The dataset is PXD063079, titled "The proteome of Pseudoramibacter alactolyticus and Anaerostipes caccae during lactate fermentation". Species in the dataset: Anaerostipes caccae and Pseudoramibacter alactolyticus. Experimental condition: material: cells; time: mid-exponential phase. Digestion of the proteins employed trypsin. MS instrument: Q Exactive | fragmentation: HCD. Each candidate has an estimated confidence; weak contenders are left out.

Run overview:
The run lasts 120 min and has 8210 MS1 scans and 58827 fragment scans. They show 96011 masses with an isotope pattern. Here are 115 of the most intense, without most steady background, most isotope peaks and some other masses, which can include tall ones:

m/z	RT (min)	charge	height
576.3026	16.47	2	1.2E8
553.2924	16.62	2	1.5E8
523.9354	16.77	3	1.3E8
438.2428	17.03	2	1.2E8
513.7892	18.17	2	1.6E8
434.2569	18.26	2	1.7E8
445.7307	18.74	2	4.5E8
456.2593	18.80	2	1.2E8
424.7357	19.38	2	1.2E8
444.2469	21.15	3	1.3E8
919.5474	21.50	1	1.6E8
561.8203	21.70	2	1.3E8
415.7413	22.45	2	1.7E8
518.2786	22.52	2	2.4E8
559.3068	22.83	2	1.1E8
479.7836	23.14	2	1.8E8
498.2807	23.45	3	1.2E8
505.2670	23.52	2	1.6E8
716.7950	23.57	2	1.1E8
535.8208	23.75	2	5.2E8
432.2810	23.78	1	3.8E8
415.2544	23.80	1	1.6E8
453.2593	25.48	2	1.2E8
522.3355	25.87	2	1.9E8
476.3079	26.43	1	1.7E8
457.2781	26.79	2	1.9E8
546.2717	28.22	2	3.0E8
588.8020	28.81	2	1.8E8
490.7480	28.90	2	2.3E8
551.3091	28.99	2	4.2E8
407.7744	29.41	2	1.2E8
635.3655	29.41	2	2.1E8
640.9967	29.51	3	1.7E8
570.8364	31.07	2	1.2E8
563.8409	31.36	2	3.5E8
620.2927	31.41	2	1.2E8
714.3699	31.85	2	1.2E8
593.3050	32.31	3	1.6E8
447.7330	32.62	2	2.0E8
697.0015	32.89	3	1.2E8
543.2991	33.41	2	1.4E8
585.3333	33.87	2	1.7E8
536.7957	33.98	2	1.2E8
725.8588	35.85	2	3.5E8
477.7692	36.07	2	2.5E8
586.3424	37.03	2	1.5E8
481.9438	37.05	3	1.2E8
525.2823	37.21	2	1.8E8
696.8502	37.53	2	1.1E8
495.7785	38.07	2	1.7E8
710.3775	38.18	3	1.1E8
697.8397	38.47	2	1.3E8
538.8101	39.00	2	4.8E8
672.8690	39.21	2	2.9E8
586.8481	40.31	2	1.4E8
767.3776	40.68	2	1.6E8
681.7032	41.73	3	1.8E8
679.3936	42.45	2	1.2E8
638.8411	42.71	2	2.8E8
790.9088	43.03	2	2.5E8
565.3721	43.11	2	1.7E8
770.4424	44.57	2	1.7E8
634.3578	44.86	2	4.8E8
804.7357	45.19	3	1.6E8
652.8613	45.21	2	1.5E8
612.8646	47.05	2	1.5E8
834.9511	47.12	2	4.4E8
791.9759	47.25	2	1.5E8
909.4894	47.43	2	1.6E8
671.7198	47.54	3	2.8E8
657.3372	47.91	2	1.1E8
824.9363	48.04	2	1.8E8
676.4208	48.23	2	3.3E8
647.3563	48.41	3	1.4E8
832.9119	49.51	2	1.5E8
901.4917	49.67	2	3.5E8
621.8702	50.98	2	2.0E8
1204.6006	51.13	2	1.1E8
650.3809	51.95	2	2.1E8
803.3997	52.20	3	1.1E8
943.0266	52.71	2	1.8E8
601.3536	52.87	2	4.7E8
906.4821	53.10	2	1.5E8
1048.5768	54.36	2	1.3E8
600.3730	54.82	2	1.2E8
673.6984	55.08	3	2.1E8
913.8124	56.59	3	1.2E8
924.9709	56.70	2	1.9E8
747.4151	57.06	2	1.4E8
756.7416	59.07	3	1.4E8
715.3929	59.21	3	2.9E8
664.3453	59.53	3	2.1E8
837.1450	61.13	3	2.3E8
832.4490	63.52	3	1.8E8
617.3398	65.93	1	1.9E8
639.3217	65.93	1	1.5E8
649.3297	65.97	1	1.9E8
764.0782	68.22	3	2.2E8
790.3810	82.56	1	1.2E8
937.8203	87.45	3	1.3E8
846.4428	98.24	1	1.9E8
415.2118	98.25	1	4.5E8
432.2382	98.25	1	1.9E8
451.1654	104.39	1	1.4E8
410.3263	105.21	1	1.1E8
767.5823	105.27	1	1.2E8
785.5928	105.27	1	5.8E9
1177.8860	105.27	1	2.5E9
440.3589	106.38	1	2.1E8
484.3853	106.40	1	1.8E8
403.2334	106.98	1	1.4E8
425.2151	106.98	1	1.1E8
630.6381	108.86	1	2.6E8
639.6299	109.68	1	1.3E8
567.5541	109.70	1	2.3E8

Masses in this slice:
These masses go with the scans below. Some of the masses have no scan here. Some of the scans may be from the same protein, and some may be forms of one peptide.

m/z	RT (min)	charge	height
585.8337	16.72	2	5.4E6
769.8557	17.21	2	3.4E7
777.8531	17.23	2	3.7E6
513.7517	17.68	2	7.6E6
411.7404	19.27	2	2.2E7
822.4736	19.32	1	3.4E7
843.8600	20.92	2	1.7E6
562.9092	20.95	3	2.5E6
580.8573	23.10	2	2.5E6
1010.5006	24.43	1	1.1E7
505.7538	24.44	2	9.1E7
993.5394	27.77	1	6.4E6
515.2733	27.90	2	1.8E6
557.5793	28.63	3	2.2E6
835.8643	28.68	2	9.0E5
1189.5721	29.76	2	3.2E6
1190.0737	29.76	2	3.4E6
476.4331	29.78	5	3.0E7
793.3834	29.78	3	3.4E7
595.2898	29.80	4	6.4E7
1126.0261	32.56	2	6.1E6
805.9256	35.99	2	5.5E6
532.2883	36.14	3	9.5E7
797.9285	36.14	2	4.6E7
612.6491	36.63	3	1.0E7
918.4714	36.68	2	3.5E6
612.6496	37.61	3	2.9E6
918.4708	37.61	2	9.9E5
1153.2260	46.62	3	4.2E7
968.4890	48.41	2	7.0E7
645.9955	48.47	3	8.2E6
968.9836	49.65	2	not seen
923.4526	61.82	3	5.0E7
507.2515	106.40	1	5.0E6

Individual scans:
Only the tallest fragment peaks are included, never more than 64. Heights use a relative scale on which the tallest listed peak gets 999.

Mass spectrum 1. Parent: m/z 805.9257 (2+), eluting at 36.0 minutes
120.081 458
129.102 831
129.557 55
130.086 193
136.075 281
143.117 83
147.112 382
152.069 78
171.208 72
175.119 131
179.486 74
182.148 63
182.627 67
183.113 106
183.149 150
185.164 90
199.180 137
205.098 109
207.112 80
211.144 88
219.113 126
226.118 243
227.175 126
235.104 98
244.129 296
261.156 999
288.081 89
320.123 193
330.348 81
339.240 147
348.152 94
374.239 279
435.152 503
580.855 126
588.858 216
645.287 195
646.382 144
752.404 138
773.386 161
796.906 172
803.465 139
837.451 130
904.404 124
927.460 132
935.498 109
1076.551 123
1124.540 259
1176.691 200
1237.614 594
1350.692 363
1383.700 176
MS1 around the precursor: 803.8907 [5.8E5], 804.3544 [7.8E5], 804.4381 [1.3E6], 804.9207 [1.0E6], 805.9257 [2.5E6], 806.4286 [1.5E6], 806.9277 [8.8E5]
Match: no confident match

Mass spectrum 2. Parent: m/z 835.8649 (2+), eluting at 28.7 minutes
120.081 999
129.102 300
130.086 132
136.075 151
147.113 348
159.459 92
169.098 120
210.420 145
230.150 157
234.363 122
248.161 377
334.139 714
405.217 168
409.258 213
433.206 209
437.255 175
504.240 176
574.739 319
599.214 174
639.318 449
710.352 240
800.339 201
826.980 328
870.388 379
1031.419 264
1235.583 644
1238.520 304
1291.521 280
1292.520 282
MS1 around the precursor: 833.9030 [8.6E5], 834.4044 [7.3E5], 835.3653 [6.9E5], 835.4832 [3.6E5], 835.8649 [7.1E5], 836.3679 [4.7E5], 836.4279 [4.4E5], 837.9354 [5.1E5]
Match: ADFVAC(+57.02)HC(+57.02)APYMTK [firm]
Annotated peaks:
147.11 → y1
248.16 → y2
639.32 → y5
710.35 → y6
870.39 → y7
1238.52 → y10
800.34 → y13²⁺
334.14 → b3
433.21 → b4
504.24 → b5
1292.52 → b11
129.10 → y1-H2O
130.09 → y1-NH3
230.15 → y2-H2O
169.10 → AP internal
120.08 → immonium F
136.08 → immonium Y

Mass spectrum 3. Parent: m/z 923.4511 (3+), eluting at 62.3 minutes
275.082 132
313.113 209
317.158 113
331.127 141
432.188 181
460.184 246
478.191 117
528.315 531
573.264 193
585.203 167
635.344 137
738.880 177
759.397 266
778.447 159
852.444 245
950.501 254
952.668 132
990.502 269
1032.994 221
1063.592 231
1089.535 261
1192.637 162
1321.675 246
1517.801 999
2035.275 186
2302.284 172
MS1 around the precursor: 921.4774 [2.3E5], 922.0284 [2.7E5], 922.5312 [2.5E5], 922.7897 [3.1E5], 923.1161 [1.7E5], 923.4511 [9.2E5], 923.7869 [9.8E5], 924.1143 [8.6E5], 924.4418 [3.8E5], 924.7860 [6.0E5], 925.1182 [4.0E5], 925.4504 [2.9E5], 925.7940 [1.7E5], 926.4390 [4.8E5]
Match: DGGTFLLNC(+57.02)SWPVEEIGDHLPGQVK [firm]
Annotated peaks:
528.32 → y5
778.45 → y7
950.50 → y9
1063.59 → y10
1192.64 → y11
1321.68 → y12
1517.80 → y14
759.40 → y14²⁺
852.44 → y15²⁺
1032.99 → y18²⁺
1089.54 → y19²⁺
331.13 → b4
478.19 → b5
313.11 → b4-H2O
460.18 → b5-H2O
573.26 → b6-H2O
275.08 → NC(+57.02) internal

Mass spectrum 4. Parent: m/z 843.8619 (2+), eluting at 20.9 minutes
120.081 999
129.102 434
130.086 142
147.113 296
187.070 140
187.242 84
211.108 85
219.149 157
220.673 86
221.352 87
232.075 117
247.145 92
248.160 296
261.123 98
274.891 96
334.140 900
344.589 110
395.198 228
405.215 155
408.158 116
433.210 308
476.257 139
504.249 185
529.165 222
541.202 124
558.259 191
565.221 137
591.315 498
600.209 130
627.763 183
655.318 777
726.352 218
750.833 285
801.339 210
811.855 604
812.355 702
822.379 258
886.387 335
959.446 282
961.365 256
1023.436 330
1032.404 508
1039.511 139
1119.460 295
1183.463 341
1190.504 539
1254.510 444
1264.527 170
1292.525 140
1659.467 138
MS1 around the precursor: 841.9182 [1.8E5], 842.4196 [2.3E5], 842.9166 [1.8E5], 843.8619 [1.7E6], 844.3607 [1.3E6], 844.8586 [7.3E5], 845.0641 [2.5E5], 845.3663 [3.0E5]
Compared with scan 2, the neutral mass is about 15.99 Da heavier. Recurring here: scan 2's b3, b4, b5, b11, y1 and y2. Shifted by that mass: that scan's y5 to 655.32, y6 to 726.35, y7 to 886.39, y10 to 1254.51.
Match: ADFVAC(+57.02)HC(+57.02)APYM(+15.99)TK [firm]
Annotated peaks:
147.11 → y1
248.16 → y2
395.20 → y3
558.26 → y4
655.32 → y5
726.35 → y6
886.39 → y7
1023.44 → y8
1183.46 → y9
1254.51 → y10
627.76 → y10²⁺
750.83 → y12²⁺
187.07 → b2
334.14 → b3
433.21 → b4
504.25 → b5
801.34 → b7
961.37 → b8
1032.40 → b9
565.22 → b10²⁺
1292.53 → b11
129.10 → y1-H2O
130.09 → y1-NH3
591.32 → y5-CH4SO
822.38 → y7-CH4SO
959.45 → y8-CH4SO
1190.50 → y10-CH4SO
405.22 → a4
1264.53 → a11
219.15 → FV-CO internal
232.08 → AC(+57.02) internal
247.15 → FV internal
261.12 → PY internal
408.16 → PYM(+15.99) internal
529.17 → AC(+57.02)HC(+57.02) internal
120.08 → immonium F

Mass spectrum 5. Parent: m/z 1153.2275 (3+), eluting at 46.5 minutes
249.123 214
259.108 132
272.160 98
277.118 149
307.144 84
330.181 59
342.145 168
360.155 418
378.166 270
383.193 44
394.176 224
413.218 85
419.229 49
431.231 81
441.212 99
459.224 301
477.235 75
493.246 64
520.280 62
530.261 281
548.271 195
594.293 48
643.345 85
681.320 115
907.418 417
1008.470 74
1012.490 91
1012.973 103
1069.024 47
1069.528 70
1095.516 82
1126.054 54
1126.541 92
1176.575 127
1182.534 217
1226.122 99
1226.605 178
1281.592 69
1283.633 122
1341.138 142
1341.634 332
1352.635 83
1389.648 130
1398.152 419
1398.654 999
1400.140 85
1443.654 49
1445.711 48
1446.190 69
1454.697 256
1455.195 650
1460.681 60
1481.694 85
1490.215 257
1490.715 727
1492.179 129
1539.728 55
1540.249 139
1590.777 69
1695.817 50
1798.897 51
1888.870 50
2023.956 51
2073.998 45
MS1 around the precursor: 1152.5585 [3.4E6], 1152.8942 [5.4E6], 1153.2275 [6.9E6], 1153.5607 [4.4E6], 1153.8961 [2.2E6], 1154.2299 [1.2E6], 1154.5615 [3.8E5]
Match: EFTVAINDDVTNLSLERGEAVSSTPESTVSC(+57.02)K picked at isotope +2 [good]; or EFTVAIN(+0.98)DDVTNLSLERGEAVSSTPESTVSC(+57.02)K picked at isotope +1 [speculative]
The extra dalton could be deamidation or an isotope peak.
Annotated peaks (top candidate):
307.14 → y2
394.18 → y3
493.25 → y4
594.29 → y5
681.32 → y6
907.42 → y8
1008.47 → y9
1095.52 → y10
1182.53 → y11
1281.59 → y12
1352.64 → y13
1481.69 → y14
2023.96 → y19
1012.49 → y19²⁺
1069.02 → y20²⁺
1126.05 → y21²⁺
1176.58 → y22²⁺
1226.12 → y23²⁺
1283.63 → y24²⁺
1341.14 → y25²⁺
1398.15 → y26²⁺
1454.70 → y27²⁺
1490.22 → y28²⁺
1539.73 → y29²⁺
277.12 → b2
378.17 → b3
477.24 → b4
548.27 → b5
1389.65 → y26-NH3²⁺
1445.71 → y27-H2O²⁺
1446.19 → y27-NH3²⁺
259.11 → b2-H2O
360.16 → b3-H2O
459.22 → b4-H2O
530.26 → b5-H2O
643.35 → b6-H2O
249.12 → a2
520.28 → a5
272.16 → TVA internal
419.23 → FTVA internal
1069.53 → y20²⁺ 13C
1341.63 → y25²⁺ 13C
1398.65 → y26²⁺ 13C
1455.20 → y27²⁺ 13C
1490.72 → y28²⁺ 13C

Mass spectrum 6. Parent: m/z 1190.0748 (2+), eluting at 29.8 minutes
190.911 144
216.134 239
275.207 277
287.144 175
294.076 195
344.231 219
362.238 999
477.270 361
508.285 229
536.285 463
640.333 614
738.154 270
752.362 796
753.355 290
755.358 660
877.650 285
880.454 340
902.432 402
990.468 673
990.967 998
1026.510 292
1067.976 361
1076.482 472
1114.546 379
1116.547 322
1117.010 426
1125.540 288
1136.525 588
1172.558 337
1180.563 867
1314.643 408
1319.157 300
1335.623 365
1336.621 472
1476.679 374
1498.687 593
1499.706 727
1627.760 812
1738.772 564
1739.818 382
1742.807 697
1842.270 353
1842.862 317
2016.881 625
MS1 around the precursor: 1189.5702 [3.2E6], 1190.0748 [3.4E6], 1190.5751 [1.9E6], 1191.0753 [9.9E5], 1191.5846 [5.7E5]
Match: IIGDHTDKYAQAYFDYDSKK picked at isotope +1 [firm]
Annotated peaks:
275.21 → y2
362.24 → y3
477.27 → y4
640.33 → y5
755.36 → y6
902.43 → y7
1136.53 → y9
1335.62 → y11
1498.69 → y12
1842.86 → y15
990.47 → y16²⁺
1076.48 → y18²⁺
536.29 → b5
752.36 → b7
880.45 → b8
1114.55 → b10
2016.88 → b17
344.23 → y3-H2O
1067.98 → y18-NH3²⁺
508.29 → a5
1180.56 → precursor-H2O²⁺
216.13 → SK internal
990.97 → y16²⁺ 13C
1336.62 → y11 13C

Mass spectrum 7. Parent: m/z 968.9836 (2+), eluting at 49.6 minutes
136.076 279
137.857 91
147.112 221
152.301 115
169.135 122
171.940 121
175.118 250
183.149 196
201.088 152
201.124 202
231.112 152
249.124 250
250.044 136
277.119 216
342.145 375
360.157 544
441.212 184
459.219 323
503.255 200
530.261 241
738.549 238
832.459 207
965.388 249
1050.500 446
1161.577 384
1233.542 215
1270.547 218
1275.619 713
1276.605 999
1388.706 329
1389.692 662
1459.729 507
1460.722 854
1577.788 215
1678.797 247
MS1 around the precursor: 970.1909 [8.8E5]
Match: EFTVAIN(+0.98)DDVTNLSLER [good]
Annotated peaks:
175.12 → y1
832.46 → y7
1161.58 → y10
1276.61 → y11
1389.69 → y12
1460.72 → y13
277.12 → b2
360.16 → b3-H2O
459.22 → b4-H2O
530.26 → b5-H2O
249.12 → a2
201.12 → TV internal

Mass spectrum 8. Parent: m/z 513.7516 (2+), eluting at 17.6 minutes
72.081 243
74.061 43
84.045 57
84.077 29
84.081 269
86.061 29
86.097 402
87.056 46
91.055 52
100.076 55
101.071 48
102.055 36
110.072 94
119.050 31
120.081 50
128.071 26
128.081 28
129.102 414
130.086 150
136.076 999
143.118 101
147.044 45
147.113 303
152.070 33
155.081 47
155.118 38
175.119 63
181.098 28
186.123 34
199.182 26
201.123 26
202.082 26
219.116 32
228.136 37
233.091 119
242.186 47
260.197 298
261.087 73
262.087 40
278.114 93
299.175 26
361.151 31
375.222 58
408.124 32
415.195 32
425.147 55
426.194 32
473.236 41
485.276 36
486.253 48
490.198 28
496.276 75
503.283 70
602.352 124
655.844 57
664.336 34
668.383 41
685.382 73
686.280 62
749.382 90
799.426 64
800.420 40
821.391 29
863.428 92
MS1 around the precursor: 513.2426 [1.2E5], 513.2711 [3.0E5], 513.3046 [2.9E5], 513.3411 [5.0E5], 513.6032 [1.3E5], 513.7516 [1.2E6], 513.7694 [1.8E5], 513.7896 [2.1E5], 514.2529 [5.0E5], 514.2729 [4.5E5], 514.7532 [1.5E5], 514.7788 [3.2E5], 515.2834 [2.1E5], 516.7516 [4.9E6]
Match: YNM(+15.99)VQDLK [firm]
Annotated peaks:
147.11 → y1
260.20 → y2
375.22 → y3
503.28 → y4
602.35 → y5
749.38 → y6
863.43 → y7
278.11 → b2
425.15 → b3
129.10 → y1-H2O
130.09 → y1-NH3
242.19 → y2-H2O
485.28 → y4-H2O
486.25 → y4-NH3
799.43 → y7-CH4SO
261.09 → b2-NH3
361.15 → b3-CH4SO
408.12 → b3-NH3
228.14 → VQ internal
262.09 → NM(+15.99) internal
490.20 → M(+15.99)VQD internal
72.08 → immonium V
84.05 → immonium Q-NH3
84.08 → immonium K-NH3
86.10 → immonium L/I
87.06 → immonium N
101.07 → immonium Q
136.08 → immonium Y

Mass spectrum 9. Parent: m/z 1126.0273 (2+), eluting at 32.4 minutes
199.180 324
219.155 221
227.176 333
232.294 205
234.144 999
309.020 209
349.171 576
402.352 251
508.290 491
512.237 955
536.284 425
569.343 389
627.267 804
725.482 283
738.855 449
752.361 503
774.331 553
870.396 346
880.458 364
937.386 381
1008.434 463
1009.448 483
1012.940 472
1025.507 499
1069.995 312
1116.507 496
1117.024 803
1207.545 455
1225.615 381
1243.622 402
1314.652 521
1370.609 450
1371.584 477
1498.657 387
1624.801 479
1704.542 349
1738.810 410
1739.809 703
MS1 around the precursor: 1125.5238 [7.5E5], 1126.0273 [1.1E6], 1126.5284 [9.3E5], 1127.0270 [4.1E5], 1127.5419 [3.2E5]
Match: IIGDHTDKYAQAYFDYDSK picked at isotope +1 [fair]; or IIGDHTDKYAQ(+0.98)AYFDYDSK [speculative]
The extra dalton could be deamidation or an isotope peak.
Annotated peaks (top candidate):
234.14 → y2
349.17 → y3
512.24 → y4
627.27 → y5
774.33 → y6
937.39 → y7
1008.43 → y8
1207.55 → y10
1370.61 → y11
1498.66 → y12
227.18 → b2
536.28 → b5
752.36 → b7
880.46 → b8
738.86 → b13²⁺
1738.81 → b15
1025.51 → b9-H2O
199.18 → a2
508.29 → a5
1116.51 → precursor-H2O²⁺
1117.02 → precursor-NH3²⁺
1739.81 → b15 13C

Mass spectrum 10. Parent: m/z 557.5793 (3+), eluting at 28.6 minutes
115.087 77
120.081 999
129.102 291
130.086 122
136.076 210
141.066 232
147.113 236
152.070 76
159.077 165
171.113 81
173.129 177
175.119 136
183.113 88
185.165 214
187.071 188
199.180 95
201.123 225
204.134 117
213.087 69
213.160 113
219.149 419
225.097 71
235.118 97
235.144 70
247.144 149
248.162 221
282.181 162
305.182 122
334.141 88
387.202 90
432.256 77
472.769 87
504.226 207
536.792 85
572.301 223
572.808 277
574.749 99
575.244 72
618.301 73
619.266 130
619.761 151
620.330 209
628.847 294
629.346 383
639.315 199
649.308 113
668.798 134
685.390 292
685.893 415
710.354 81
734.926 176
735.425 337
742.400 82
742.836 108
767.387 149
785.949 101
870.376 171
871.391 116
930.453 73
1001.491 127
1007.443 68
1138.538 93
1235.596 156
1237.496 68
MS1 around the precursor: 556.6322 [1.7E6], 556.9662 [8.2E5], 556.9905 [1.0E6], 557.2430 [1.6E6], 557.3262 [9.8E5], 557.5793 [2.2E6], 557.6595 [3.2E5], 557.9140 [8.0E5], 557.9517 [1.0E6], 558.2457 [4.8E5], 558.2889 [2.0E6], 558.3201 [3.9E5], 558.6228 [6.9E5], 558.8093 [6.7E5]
Same neutral mass as scan 2, at another charge and at about the same time. Recurring here: scan 2's b3, y1, y2, y5, y6 and y7.
Match: ADFVAC(+57.02)HC(+57.02)APYMTK [firm]
Annotated peaks:
147.11 → y1
248.16 → y2
639.32 → y5
710.35 → y6
870.38 → y7
1007.44 → y8
504.23 → y8²⁺
619.76 → y10²⁺
742.84 → y12²⁺
187.07 → b2
334.14 → b3
129.10 → y1-H2O
130.09 → y1-NH3
575.24 → y9-H2O²⁺
159.08 → a2
120.08 → immonium F
136.08 → immonium Y

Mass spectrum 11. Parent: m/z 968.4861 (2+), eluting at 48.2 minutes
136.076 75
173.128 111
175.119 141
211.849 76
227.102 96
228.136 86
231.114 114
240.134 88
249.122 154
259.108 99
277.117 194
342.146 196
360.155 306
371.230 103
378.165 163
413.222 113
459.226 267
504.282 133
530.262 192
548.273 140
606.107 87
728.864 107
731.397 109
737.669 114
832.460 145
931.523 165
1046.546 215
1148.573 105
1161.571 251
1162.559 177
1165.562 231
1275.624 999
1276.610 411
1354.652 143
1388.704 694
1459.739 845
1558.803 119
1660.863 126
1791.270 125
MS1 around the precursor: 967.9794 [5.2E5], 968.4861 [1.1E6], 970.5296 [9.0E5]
Against scan 7, this peptide measures about 1.00 Da lighter. The peaks in common include scan 7's b2, y1, y7 and y10. Shifted by that mass: scan 7's y11 to 1275.62, y12 to 1388.70, y13 to 1459.74.
Match: EFTVAINDDVTNLSLER [firm]
Annotated peaks:
175.12 → y1
504.28 → y4
731.40 → y6
832.46 → y7
931.52 → y8
1046.55 → y9
1161.57 → y10
1275.62 → y11
1388.70 → y12
1459.74 → y13
1558.80 → y14
277.12 → b2
378.17 → b3
548.27 → b5
259.11 → b2-H2O
360.16 → b3-H2O
459.23 → b4-H2O
530.26 → b5-H2O
249.12 → a2
228.14 → IN internal

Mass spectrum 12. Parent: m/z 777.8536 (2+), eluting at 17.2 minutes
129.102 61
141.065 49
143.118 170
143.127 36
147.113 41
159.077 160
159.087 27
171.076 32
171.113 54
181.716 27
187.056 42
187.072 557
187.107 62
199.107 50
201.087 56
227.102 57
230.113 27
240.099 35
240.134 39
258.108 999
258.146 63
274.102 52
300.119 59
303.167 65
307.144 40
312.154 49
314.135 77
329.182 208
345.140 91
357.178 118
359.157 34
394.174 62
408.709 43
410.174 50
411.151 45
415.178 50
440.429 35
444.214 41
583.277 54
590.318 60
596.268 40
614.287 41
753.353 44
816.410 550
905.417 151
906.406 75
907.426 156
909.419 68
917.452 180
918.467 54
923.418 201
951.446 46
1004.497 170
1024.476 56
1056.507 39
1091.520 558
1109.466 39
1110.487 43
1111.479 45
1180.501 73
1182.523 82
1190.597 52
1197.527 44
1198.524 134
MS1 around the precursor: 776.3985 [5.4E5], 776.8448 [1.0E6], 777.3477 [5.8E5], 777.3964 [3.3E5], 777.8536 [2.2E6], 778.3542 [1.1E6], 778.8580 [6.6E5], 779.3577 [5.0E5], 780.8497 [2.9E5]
Match: GEAVSSTP(+15.99)ESTVSC(+57.02)K [fair]
Annotated peaks:
147.11 → y1
307.14 → y2
394.17 → y3
923.42 → y8
1024.48 → y9
1111.48 → y10
1198.52 → y11
187.07 → b2
258.11 → b3
357.18 → b4
444.21 → b5
129.10 → y1-H2O
905.42 → y8-H2O
1180.50 → y11-H2O
240.10 → b3-H2O
614.29 → b7-H2O
159.08 → a2
230.11 → a3
329.18 → a4
143.12 → AV-CO internal
171.11 → AV internal
187.11 → VS internal
201.09 → EA internal
240.13 → AVS-H2O internal
258.15 → AVS internal

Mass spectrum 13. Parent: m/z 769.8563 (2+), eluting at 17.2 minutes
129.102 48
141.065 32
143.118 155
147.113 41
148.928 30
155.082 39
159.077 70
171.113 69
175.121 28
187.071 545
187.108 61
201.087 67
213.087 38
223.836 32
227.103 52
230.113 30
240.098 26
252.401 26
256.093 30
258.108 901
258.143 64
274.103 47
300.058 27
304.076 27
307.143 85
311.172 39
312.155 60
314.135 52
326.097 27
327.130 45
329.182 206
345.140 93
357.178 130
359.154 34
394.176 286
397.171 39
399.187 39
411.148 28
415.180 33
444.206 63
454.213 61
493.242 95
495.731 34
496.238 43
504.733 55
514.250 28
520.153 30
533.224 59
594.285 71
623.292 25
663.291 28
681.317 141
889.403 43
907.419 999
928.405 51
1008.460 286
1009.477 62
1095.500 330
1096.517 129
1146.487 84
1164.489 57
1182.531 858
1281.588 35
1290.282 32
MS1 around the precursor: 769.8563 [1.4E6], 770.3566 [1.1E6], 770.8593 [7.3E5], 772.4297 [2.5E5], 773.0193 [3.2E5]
Match: GEAVSSTPESTVSC(+57.02)K [firm]
Annotated peaks:
147.11 → y1
307.14 → y2
394.18 → y3
493.24 → y4
594.29 → y5
681.32 → y6
907.42 → y8
454.21 → y8²⁺
1008.46 → y9
504.73 → y9²⁺
1095.50 → y10
1182.53 → y11
1281.59 → y12
187.07 → b2
258.11 → b3
357.18 → b4
444.21 → b5
129.10 → y1-H2O
397.17 → y7-NH3²⁺
889.40 → y8-H2O
495.73 → y9-H2O²⁺
240.10 → b3-H2O
159.08 → a2
230.11 → a3
329.18 → a4
143.12 → AV-CO internal
171.11 → AV internal
187.11 → VS internal
201.09 → EA internal
227.10 → PE internal
258.14 → AVS internal
314.14 → PES internal
415.18 → STPE internal
514.25 → PESTV internal

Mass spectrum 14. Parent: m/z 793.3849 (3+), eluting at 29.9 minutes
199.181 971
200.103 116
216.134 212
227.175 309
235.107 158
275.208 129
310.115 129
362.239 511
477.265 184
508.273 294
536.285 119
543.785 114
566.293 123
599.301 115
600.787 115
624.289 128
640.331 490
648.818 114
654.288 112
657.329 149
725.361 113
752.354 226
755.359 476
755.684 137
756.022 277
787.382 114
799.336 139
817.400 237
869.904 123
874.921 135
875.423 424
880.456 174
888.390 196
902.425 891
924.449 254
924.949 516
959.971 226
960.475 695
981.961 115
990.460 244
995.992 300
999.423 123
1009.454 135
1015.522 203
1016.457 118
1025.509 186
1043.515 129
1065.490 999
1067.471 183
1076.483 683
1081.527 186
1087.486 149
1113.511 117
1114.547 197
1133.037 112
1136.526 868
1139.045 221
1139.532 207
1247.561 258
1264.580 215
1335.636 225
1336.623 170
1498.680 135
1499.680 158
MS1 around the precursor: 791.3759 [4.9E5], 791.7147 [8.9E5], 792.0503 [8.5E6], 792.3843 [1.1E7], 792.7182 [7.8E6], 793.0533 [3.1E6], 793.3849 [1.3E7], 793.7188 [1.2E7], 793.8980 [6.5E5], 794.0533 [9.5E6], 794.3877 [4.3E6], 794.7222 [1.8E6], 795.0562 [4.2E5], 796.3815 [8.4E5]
Match: IIGDHTDKYAQAYFDYDSKK [firm]
Annotated peaks:
275.21 → y2
362.24 → y3
477.27 → y4
640.33 → y5
755.36 → y6
902.43 → y7
1065.49 → y8
1136.53 → y9
1264.58 → y10
1335.64 → y11
1498.68 → y12
990.46 → y16²⁺
1076.48 → y18²⁺
1133.04 → y19²⁺
755.68 → y19³⁺
227.18 → b2
536.29 → b5
752.35 → b7
880.46 → b8
1043.52 → b9
1114.55 → b10
657.33 → b12²⁺
869.90 → b15²⁺
1247.56 → y10-NH3
624.29 → y10-NH3²⁺
981.96 → y16-NH3²⁺
1067.47 → y18-H2O²⁺
1025.51 → b9-H2O
648.82 → b12-NH3²⁺
199.18 → a2
1015.52 → a9
787.38 → precursor-H2O³⁺
200.10 → AQ internal
216.13 → SK internal
235.11 → YA internal
310.12 → GDH internal
756.02 → y19³⁺ 13C
1499.68 → y12 13C

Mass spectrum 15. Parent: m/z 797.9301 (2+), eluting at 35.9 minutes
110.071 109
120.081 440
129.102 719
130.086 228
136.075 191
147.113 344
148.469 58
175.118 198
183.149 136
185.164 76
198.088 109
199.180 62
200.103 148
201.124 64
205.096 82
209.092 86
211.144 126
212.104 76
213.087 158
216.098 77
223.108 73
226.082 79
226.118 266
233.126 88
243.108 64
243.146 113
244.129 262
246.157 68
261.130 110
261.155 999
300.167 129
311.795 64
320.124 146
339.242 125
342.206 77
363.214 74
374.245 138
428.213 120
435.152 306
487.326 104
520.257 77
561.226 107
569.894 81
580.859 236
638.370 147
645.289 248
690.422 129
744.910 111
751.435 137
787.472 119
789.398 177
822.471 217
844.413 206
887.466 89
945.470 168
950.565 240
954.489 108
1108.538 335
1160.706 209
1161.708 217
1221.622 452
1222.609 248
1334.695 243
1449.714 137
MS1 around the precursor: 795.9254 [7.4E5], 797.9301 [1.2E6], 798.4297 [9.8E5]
Match: FGDDPIKATYLINK [firm]
Annotated peaks:
147.11 → y1
261.16 → y2
374.25 → y3
487.33 → y4
751.44 → y6
822.47 → y7
950.57 → y8
1160.71 → y10
580.86 → y10²⁺
638.37 → y11²⁺
205.10 → b2
320.12 → b3
435.15 → b4
645.29 → b6
844.41 → b8
945.47 → b9
1108.54 → b10
1221.62 → b11
1334.70 → b12
129.10 → y1-H2O
130.09 → y1-NH3
243.15 → y2-H2O
244.13 → y2-NH3
183.15 → PI-CO internal
211.14 → PI internal
213.09 → DP internal
339.24 → PIK internal
120.08 → immonium F
136.08 → immonium Y
1161.71 → y10 13C

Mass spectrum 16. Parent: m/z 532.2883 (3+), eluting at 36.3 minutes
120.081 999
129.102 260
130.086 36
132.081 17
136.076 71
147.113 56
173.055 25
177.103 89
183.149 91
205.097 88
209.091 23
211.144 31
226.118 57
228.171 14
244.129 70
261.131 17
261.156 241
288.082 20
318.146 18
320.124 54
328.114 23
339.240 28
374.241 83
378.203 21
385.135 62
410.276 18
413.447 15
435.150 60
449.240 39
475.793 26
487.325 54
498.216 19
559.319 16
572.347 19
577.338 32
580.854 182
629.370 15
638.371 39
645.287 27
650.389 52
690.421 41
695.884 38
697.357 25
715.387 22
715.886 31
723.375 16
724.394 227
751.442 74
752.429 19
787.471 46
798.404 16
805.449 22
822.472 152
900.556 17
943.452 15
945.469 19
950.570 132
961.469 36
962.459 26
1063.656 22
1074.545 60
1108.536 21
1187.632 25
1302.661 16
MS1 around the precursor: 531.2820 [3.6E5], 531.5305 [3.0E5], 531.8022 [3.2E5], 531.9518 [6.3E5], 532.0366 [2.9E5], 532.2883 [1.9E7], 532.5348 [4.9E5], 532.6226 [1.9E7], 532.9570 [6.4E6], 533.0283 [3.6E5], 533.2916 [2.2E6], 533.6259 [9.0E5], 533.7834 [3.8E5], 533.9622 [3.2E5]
Same neutral mass as scan 15, in a different charge state and at about the same time. Recurring here: scan 15's y2, y3, y4, y6, y7, y8, y10²⁺ and y11²⁺.
Match: FGDDPIKATYLINK [firm]
Annotated peaks:
147.11 → y1
261.16 → y2
374.24 → y3
487.33 → y4
650.39 → y5
751.44 → y6
822.47 → y7
950.57 → y8
475.79 → y8²⁺
1063.66 → y9
580.85 → y10²⁺
638.37 → y11²⁺
695.88 → y12²⁺
724.39 → y13²⁺
205.10 → b2
320.12 → b3
435.15 → b4
645.29 → b6
945.47 → b9
1108.54 → b10
129.10 → y1-H2O
130.09 → y1-NH3
244.13 → y2-NH3
805.45 → y7-NH3
572.35 → y10-NH3²⁺
629.37 → y11-H2O²⁺
715.39 → y13-H2O²⁺
715.89 → y13-NH3²⁺
177.10 → a2
173.06 → GD internal
183.15 → PI-CO internal
211.14 → PI internal
288.08 → GDD internal
328.11 → DDP internal
339.24 → PIK internal
378.20 → TYL internal
385.14 → GDDP internal
410.28 → PIKA internal
449.24 → ATYL internal
120.08 → immonium F
136.08 → immonium Y

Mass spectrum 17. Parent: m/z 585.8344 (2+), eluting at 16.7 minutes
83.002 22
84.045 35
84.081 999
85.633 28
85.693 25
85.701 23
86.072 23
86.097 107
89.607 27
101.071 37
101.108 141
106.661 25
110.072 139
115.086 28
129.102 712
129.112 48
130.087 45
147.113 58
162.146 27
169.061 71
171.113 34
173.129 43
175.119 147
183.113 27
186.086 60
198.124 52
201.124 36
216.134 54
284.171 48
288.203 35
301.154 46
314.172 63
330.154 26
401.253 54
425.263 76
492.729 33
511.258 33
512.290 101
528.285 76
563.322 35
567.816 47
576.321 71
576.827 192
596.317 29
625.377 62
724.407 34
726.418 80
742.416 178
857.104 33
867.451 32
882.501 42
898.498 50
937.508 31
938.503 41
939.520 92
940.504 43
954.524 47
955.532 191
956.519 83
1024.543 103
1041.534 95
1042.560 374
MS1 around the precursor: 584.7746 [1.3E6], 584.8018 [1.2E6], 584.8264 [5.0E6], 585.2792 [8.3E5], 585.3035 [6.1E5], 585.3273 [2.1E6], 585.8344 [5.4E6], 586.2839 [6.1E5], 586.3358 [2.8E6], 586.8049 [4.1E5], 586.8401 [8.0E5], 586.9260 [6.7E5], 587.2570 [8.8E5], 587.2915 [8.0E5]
Match: unassigned

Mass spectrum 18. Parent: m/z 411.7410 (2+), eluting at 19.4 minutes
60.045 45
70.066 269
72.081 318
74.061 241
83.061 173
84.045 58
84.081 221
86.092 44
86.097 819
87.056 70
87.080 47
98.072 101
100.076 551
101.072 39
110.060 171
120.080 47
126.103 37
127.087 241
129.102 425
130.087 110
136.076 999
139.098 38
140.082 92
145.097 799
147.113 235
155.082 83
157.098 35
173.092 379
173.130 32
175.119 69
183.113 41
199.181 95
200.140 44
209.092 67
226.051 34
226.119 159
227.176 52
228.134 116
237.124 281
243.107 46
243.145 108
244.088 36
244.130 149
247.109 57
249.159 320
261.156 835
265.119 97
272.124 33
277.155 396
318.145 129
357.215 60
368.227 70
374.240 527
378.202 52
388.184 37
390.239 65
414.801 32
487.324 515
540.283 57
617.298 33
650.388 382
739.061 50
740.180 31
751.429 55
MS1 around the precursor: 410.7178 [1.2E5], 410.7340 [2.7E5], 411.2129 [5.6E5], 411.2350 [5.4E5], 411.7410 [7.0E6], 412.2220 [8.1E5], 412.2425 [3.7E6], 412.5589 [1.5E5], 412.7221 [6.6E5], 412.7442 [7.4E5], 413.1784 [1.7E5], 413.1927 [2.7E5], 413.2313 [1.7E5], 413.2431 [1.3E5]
Compared with scan 16, the neutral mass is about 772.38 Da lighter. Recurring here: scan 16's y1, y2, y3, y4, y5 and y6. Shifted by that mass: scan 16's b9 to 173.09 (b2 here).
Match: ATYLINK [firm]
Annotated peaks:
147.11 → y1
261.16 → y2
374.24 → y3
487.32 → y4
650.39 → y5
751.43 → y6
173.09 → b2
129.10 → y1-H2O
130.09 → y1-NH3
243.15 → y2-H2O
244.13 → y2-NH3
357.22 → y3-NH3
155.08 → b2-H2O
318.15 → b3-H2O
145.10 → a2
199.18 → LI-CO internal
200.14 → IN-CO internal
227.18 → LI internal
228.13 → IN internal
237.12 → TY-CO internal
247.11 → TY-H2O internal
249.16 → YL-CO internal
265.12 → TY internal
277.16 → YL internal
378.20 → TYL internal
390.24 → YLI internal
74.06 → immonium T
84.08 → immonium K-NH3
86.10 → immonium L/I
87.06 → immonium N
136.08 → immonium Y

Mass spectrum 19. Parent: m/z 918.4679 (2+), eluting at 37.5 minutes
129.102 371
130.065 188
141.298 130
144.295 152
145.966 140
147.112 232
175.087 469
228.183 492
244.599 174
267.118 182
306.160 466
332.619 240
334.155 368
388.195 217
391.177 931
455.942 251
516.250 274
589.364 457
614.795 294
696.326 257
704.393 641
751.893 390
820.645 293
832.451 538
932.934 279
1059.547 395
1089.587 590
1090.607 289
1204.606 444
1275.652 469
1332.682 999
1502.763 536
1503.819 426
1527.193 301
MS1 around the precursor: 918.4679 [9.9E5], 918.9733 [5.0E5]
Match: FWGLGADGTVGAN(+0.98)KNSIK [good]
Annotated peaks:
147.11 → y1
589.36 → y5
704.39 → y6
832.45 → y8
1089.59 → y11
1204.61 → y12
1275.65 → y13
1332.68 → y14
751.89 → y16²⁺
334.16 → b2
391.18 → b3
129.10 → y1-H2O
306.16 → a2

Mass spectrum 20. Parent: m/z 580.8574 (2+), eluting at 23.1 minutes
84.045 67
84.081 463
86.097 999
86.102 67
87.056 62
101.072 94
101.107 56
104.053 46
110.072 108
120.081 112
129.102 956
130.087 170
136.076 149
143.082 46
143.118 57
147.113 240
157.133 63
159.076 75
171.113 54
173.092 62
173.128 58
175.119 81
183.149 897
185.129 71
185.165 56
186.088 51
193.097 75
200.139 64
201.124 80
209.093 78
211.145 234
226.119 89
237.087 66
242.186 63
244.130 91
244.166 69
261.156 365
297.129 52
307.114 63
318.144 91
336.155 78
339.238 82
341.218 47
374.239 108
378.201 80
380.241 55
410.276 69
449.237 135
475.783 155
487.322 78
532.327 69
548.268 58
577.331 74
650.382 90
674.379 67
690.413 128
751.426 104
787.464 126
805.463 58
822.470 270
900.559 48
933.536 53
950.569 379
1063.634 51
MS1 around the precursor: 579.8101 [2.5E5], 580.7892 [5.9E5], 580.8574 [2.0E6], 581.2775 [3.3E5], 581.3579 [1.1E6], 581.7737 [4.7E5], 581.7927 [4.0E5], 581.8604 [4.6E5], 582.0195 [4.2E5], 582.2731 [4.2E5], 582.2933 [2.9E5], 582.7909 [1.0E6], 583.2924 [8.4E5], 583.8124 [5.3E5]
Compared with scan 18, this peptide measures about 338.23 Da heavier. Shared peaks include that scan's y1, y2, y3, y4, y5 and y6.
Match: PIKATYLINK [firm]
Annotated peaks:
147.11 → y1
261.16 → y2
374.24 → y3
487.32 → y4
650.38 → y5
751.43 → y6
822.47 → y7
950.57 → y8
475.78 → y8²⁺
1063.63 → y9
532.33 → y9²⁺
211.15 → b2
339.24 → b3
410.28 → b4
674.38 → b6
787.46 → b7
900.56 → b8
129.10 → y1-H2O
130.09 → y1-NH3
244.13 → y2-NH3
933.54 → y8-NH3
183.15 → a2
173.09 → AT internal
200.14 → KA internal
242.19 → IK internal
318.14 → ATY-H2O internal
336.16 → ATY internal
341.22 → LIN internal
378.20 → TYL internal
449.24 → ATYL internal
84.08 → immonium K-NH3
86.10 → immonium L/I
87.06 → immonium N
101.11 → immonium K
136.08 → immonium Y

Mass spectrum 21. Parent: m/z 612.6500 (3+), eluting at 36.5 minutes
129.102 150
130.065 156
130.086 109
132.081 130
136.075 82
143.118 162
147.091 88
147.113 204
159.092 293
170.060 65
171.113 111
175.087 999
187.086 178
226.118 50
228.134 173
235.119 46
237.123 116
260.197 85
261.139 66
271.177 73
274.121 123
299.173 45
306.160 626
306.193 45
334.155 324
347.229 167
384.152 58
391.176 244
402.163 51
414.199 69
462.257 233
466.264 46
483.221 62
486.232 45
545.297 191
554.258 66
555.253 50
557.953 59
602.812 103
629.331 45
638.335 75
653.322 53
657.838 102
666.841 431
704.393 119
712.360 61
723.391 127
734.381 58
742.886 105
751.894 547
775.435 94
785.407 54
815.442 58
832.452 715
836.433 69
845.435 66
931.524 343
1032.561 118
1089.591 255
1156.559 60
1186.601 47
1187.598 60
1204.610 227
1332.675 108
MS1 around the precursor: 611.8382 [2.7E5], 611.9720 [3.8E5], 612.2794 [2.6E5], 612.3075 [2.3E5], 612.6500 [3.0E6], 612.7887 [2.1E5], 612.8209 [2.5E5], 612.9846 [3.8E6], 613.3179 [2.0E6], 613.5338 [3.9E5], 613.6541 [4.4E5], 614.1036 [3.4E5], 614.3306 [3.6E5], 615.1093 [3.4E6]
Same neutral mass as scan 19, in a different charge state. A modification may sit on another residue here, which would move the fragments between the two sites. Shared peaks include that scan's b3, y1, y6, y8, y11, y12, y14 and y16²⁺.
Match: FWGLGADGTVGANKN(+0.98)SIK [good]
Annotated peaks:
147.11 → y1
260.20 → y2
347.23 → y3
462.26 → y4
704.39 → y6
775.44 → y7
832.45 → y8
931.52 → y9
466.26 → y9²⁺
1032.56 → y10
1089.59 → y11
545.30 → y11²⁺
1204.61 → y12
602.81 → y12²⁺
638.34 → y13²⁺
1332.68 → y14
666.84 → y14²⁺
751.89 → y16²⁺
334.16 → b2
391.18 → b3
129.10 → y1-H2O
130.09 → y1-NH3
1186.60 → y12-H2O
1187.60 → y12-NH3
629.33 → y13-H2O²⁺
657.84 → y14-H2O²⁺
742.89 → y16-H2O²⁺
306.16 → a2
143.12 → GL-CO internal
171.11 → GL internal
228.13 → GLG internal
299.17 → GLGA internal
159.09 → immonium W

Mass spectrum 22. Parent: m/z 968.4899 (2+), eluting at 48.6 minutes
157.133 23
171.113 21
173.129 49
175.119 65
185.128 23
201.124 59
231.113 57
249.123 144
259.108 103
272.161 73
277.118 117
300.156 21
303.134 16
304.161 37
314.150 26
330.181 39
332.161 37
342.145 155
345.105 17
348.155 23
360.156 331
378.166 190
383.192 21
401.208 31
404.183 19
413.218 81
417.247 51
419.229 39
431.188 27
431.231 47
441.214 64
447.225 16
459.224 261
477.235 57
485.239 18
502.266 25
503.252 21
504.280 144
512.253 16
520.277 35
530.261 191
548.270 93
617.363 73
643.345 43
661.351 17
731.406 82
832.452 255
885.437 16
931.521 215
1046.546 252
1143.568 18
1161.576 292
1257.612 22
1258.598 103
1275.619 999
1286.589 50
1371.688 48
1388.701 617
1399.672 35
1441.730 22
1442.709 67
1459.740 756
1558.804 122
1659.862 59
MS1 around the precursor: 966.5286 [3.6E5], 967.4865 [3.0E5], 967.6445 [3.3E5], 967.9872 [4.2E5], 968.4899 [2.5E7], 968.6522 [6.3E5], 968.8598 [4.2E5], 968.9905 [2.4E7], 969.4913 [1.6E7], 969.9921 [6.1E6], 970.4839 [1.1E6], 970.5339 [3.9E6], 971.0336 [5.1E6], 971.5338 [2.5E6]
Same precursor as scan 11 and at about the same time. Recurring here: scan 11's y7, y8, y9, y10, y11, y12, y13 and y14.
Match: EFTVAINDDVTNLSLER [firm]
Annotated peaks:
175.12 → y1
304.16 → y2
417.25 → y3
504.28 → y4
617.36 → y5
731.41 → y6
832.45 → y7
931.52 → y8
1046.55 → y9
1161.58 → y10
1275.62 → y11
1388.70 → y12
1459.74 → y13
1558.80 → y14
1659.86 → y15
277.12 → b2
378.17 → b3
477.24 → b4
548.27 → b5
661.35 → b6
1143.57 → y10-H2O
1257.61 → y11-H2O
1258.60 → y11-NH3
1441.73 → y13-H2O
1442.71 → y13-NH3
259.11 → b2-H2O
360.16 → b3-H2O
459.22 → b4-H2O
530.26 → b5-H2O
643.35 → b6-H2O
249.12 → a2
520.28 → a5
157.13 → AI-CO internal
171.11 → VA internal
173.13 → TV-CO internal
185.13 → AI internal
201.12 → TV internal
272.16 → TVA internal
345.11 → NDD internal
419.23 → FTVA internal

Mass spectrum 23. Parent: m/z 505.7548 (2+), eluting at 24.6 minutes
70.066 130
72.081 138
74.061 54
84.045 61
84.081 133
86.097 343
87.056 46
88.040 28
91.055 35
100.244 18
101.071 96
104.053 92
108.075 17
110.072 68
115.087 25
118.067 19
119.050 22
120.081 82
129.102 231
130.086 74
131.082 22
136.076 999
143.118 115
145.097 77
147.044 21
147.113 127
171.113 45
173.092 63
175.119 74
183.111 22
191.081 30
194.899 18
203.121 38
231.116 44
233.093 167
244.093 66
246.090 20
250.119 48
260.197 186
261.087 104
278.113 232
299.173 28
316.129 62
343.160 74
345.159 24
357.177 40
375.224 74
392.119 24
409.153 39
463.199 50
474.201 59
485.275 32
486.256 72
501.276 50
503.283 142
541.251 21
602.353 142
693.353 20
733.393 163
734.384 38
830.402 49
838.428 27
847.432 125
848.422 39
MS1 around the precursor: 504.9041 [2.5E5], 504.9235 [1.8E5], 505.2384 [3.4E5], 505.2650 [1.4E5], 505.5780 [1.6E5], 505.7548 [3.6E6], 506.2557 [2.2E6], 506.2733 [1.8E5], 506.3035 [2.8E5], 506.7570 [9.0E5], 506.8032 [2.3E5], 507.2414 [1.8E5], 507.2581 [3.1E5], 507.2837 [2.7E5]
Against scan 8, the neutral mass is about 15.99 Da lighter. Recurring here: scan 8's b2, y1, y2, y3, y4 and y5. Moved by the same mass: that scan's b3 to 409.15, y6 to 733.39, y7 to 847.43.
Match: YNMVQDLK [firm]
Annotated peaks:
147.11 → y1
260.20 → y2
375.22 → y3
503.28 → y4
602.35 → y5
733.39 → y6
847.43 → y7
278.11 → b2
409.15 → b3
129.10 → y1-H2O
130.09 → y1-NH3
485.28 → y4-H2O
486.26 → y4-NH3
830.40 → y7-NH3
261.09 → b2-NH3
250.12 → a2
203.12 → MV-CO internal
231.12 → MV internal
244.09 → QD internal
246.09 → NM internal
343.16 → VQD internal
345.16 → NMV internal
357.18 → QDL internal
474.20 → MVQD internal
72.08 → immonium V
84.05 → immonium Q-NH3
84.08 → immonium K-NH3
86.10 → immonium L/I
87.06 → immonium N
88.04 → immonium D
101.07 → immonium Q
104.05 → immonium M
136.08 → immonium Y

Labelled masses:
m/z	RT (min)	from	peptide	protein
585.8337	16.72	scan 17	no label	-
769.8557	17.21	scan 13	GEAVSSTPESTVSC(+57.02)K	nifJ
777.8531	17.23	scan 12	GEAVSSTP(+15.99)ESTVSC(+57.02)K (uncertain)	nifJ, if the peptide is right
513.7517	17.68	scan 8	YNM(+15.99)VQDLK	nifJ
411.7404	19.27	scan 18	ATYLINK	nifJ
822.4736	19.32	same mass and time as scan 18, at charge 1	ATYLINK	nifJ
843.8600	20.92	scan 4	ADFVAC(+57.02)HC(+57.02)APYM(+15.99)TK	nifJ
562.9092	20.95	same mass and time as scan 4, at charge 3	ADFVAC(+57.02)HC(+57.02)APYM(+15.99)TK	nifJ
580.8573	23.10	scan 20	PIKATYLINK	nifJ
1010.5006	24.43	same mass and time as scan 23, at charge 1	YNMVQDLK	nifJ
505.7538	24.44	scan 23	YNMVQDLK	nifJ
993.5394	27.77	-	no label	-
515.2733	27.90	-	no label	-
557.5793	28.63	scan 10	ADFVAC(+57.02)HC(+57.02)APYMTK	nifJ
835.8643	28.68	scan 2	ADFVAC(+57.02)HC(+57.02)APYMTK	nifJ
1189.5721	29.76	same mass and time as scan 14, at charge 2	IIGDHTDKYAQAYFDYDSKK	nifJ
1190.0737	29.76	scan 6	IIGDHTDKYAQAYFDYDSKK picked at isotope +1	nifJ
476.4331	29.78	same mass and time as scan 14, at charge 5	IIGDHTDKYAQAYFDYDSKK	nifJ
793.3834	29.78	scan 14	IIGDHTDKYAQAYFDYDSKK	nifJ
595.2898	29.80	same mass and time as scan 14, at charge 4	IIGDHTDKYAQAYFDYDSKK	nifJ
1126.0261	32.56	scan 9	IIGDHTDKYAQAYFDYDSK picked at isotope +1 (uncertain)	nifJ
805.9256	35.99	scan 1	no label	-
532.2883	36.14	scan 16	FGDDPIKATYLINK	nifJ
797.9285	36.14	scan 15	FGDDPIKATYLINK	nifJ
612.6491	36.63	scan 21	FWGLGADGTVGANKN(+0.98)SIK	nifJ
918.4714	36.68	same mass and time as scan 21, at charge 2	FWGLGADGTVGANKN(+0.98)SIK	nifJ
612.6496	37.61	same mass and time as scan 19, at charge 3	FWGLGADGTVGAN(+0.98)KNSIK	nifJ
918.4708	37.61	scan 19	FWGLGADGTVGAN(+0.98)KNSIK	nifJ
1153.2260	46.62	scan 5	EFTVAINDDVTNLSLERGEAVSSTPESTVSC(+57.02)K picked at isotope +2	nifJ
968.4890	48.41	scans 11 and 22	EFTVAINDDVTNLSLER	nifJ
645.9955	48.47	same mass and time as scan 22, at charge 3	EFTVAINDDVTNLSLER	nifJ
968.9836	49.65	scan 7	EFTVAIN(+0.98)DDVTNLSLER	nifJ
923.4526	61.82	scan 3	DGGTFLLNC(+57.02)SWPVEEIGDHLPGQVK	nifJ
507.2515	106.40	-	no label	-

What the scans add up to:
- Scans 2, 3, 4, 5, 6, 7, 8, 9, 10, 11, 13, 14, 15, 16, 18, 19, 20, 21, 22 and 23: 12 peptides of Pyruvate:ferredoxin oxidoreductase (nifJ, B0MBA7, Anaerostipes caccae). These scans cover residues 386-455 and 466-526 of its 1174 residues. Scan 12 may belong here too.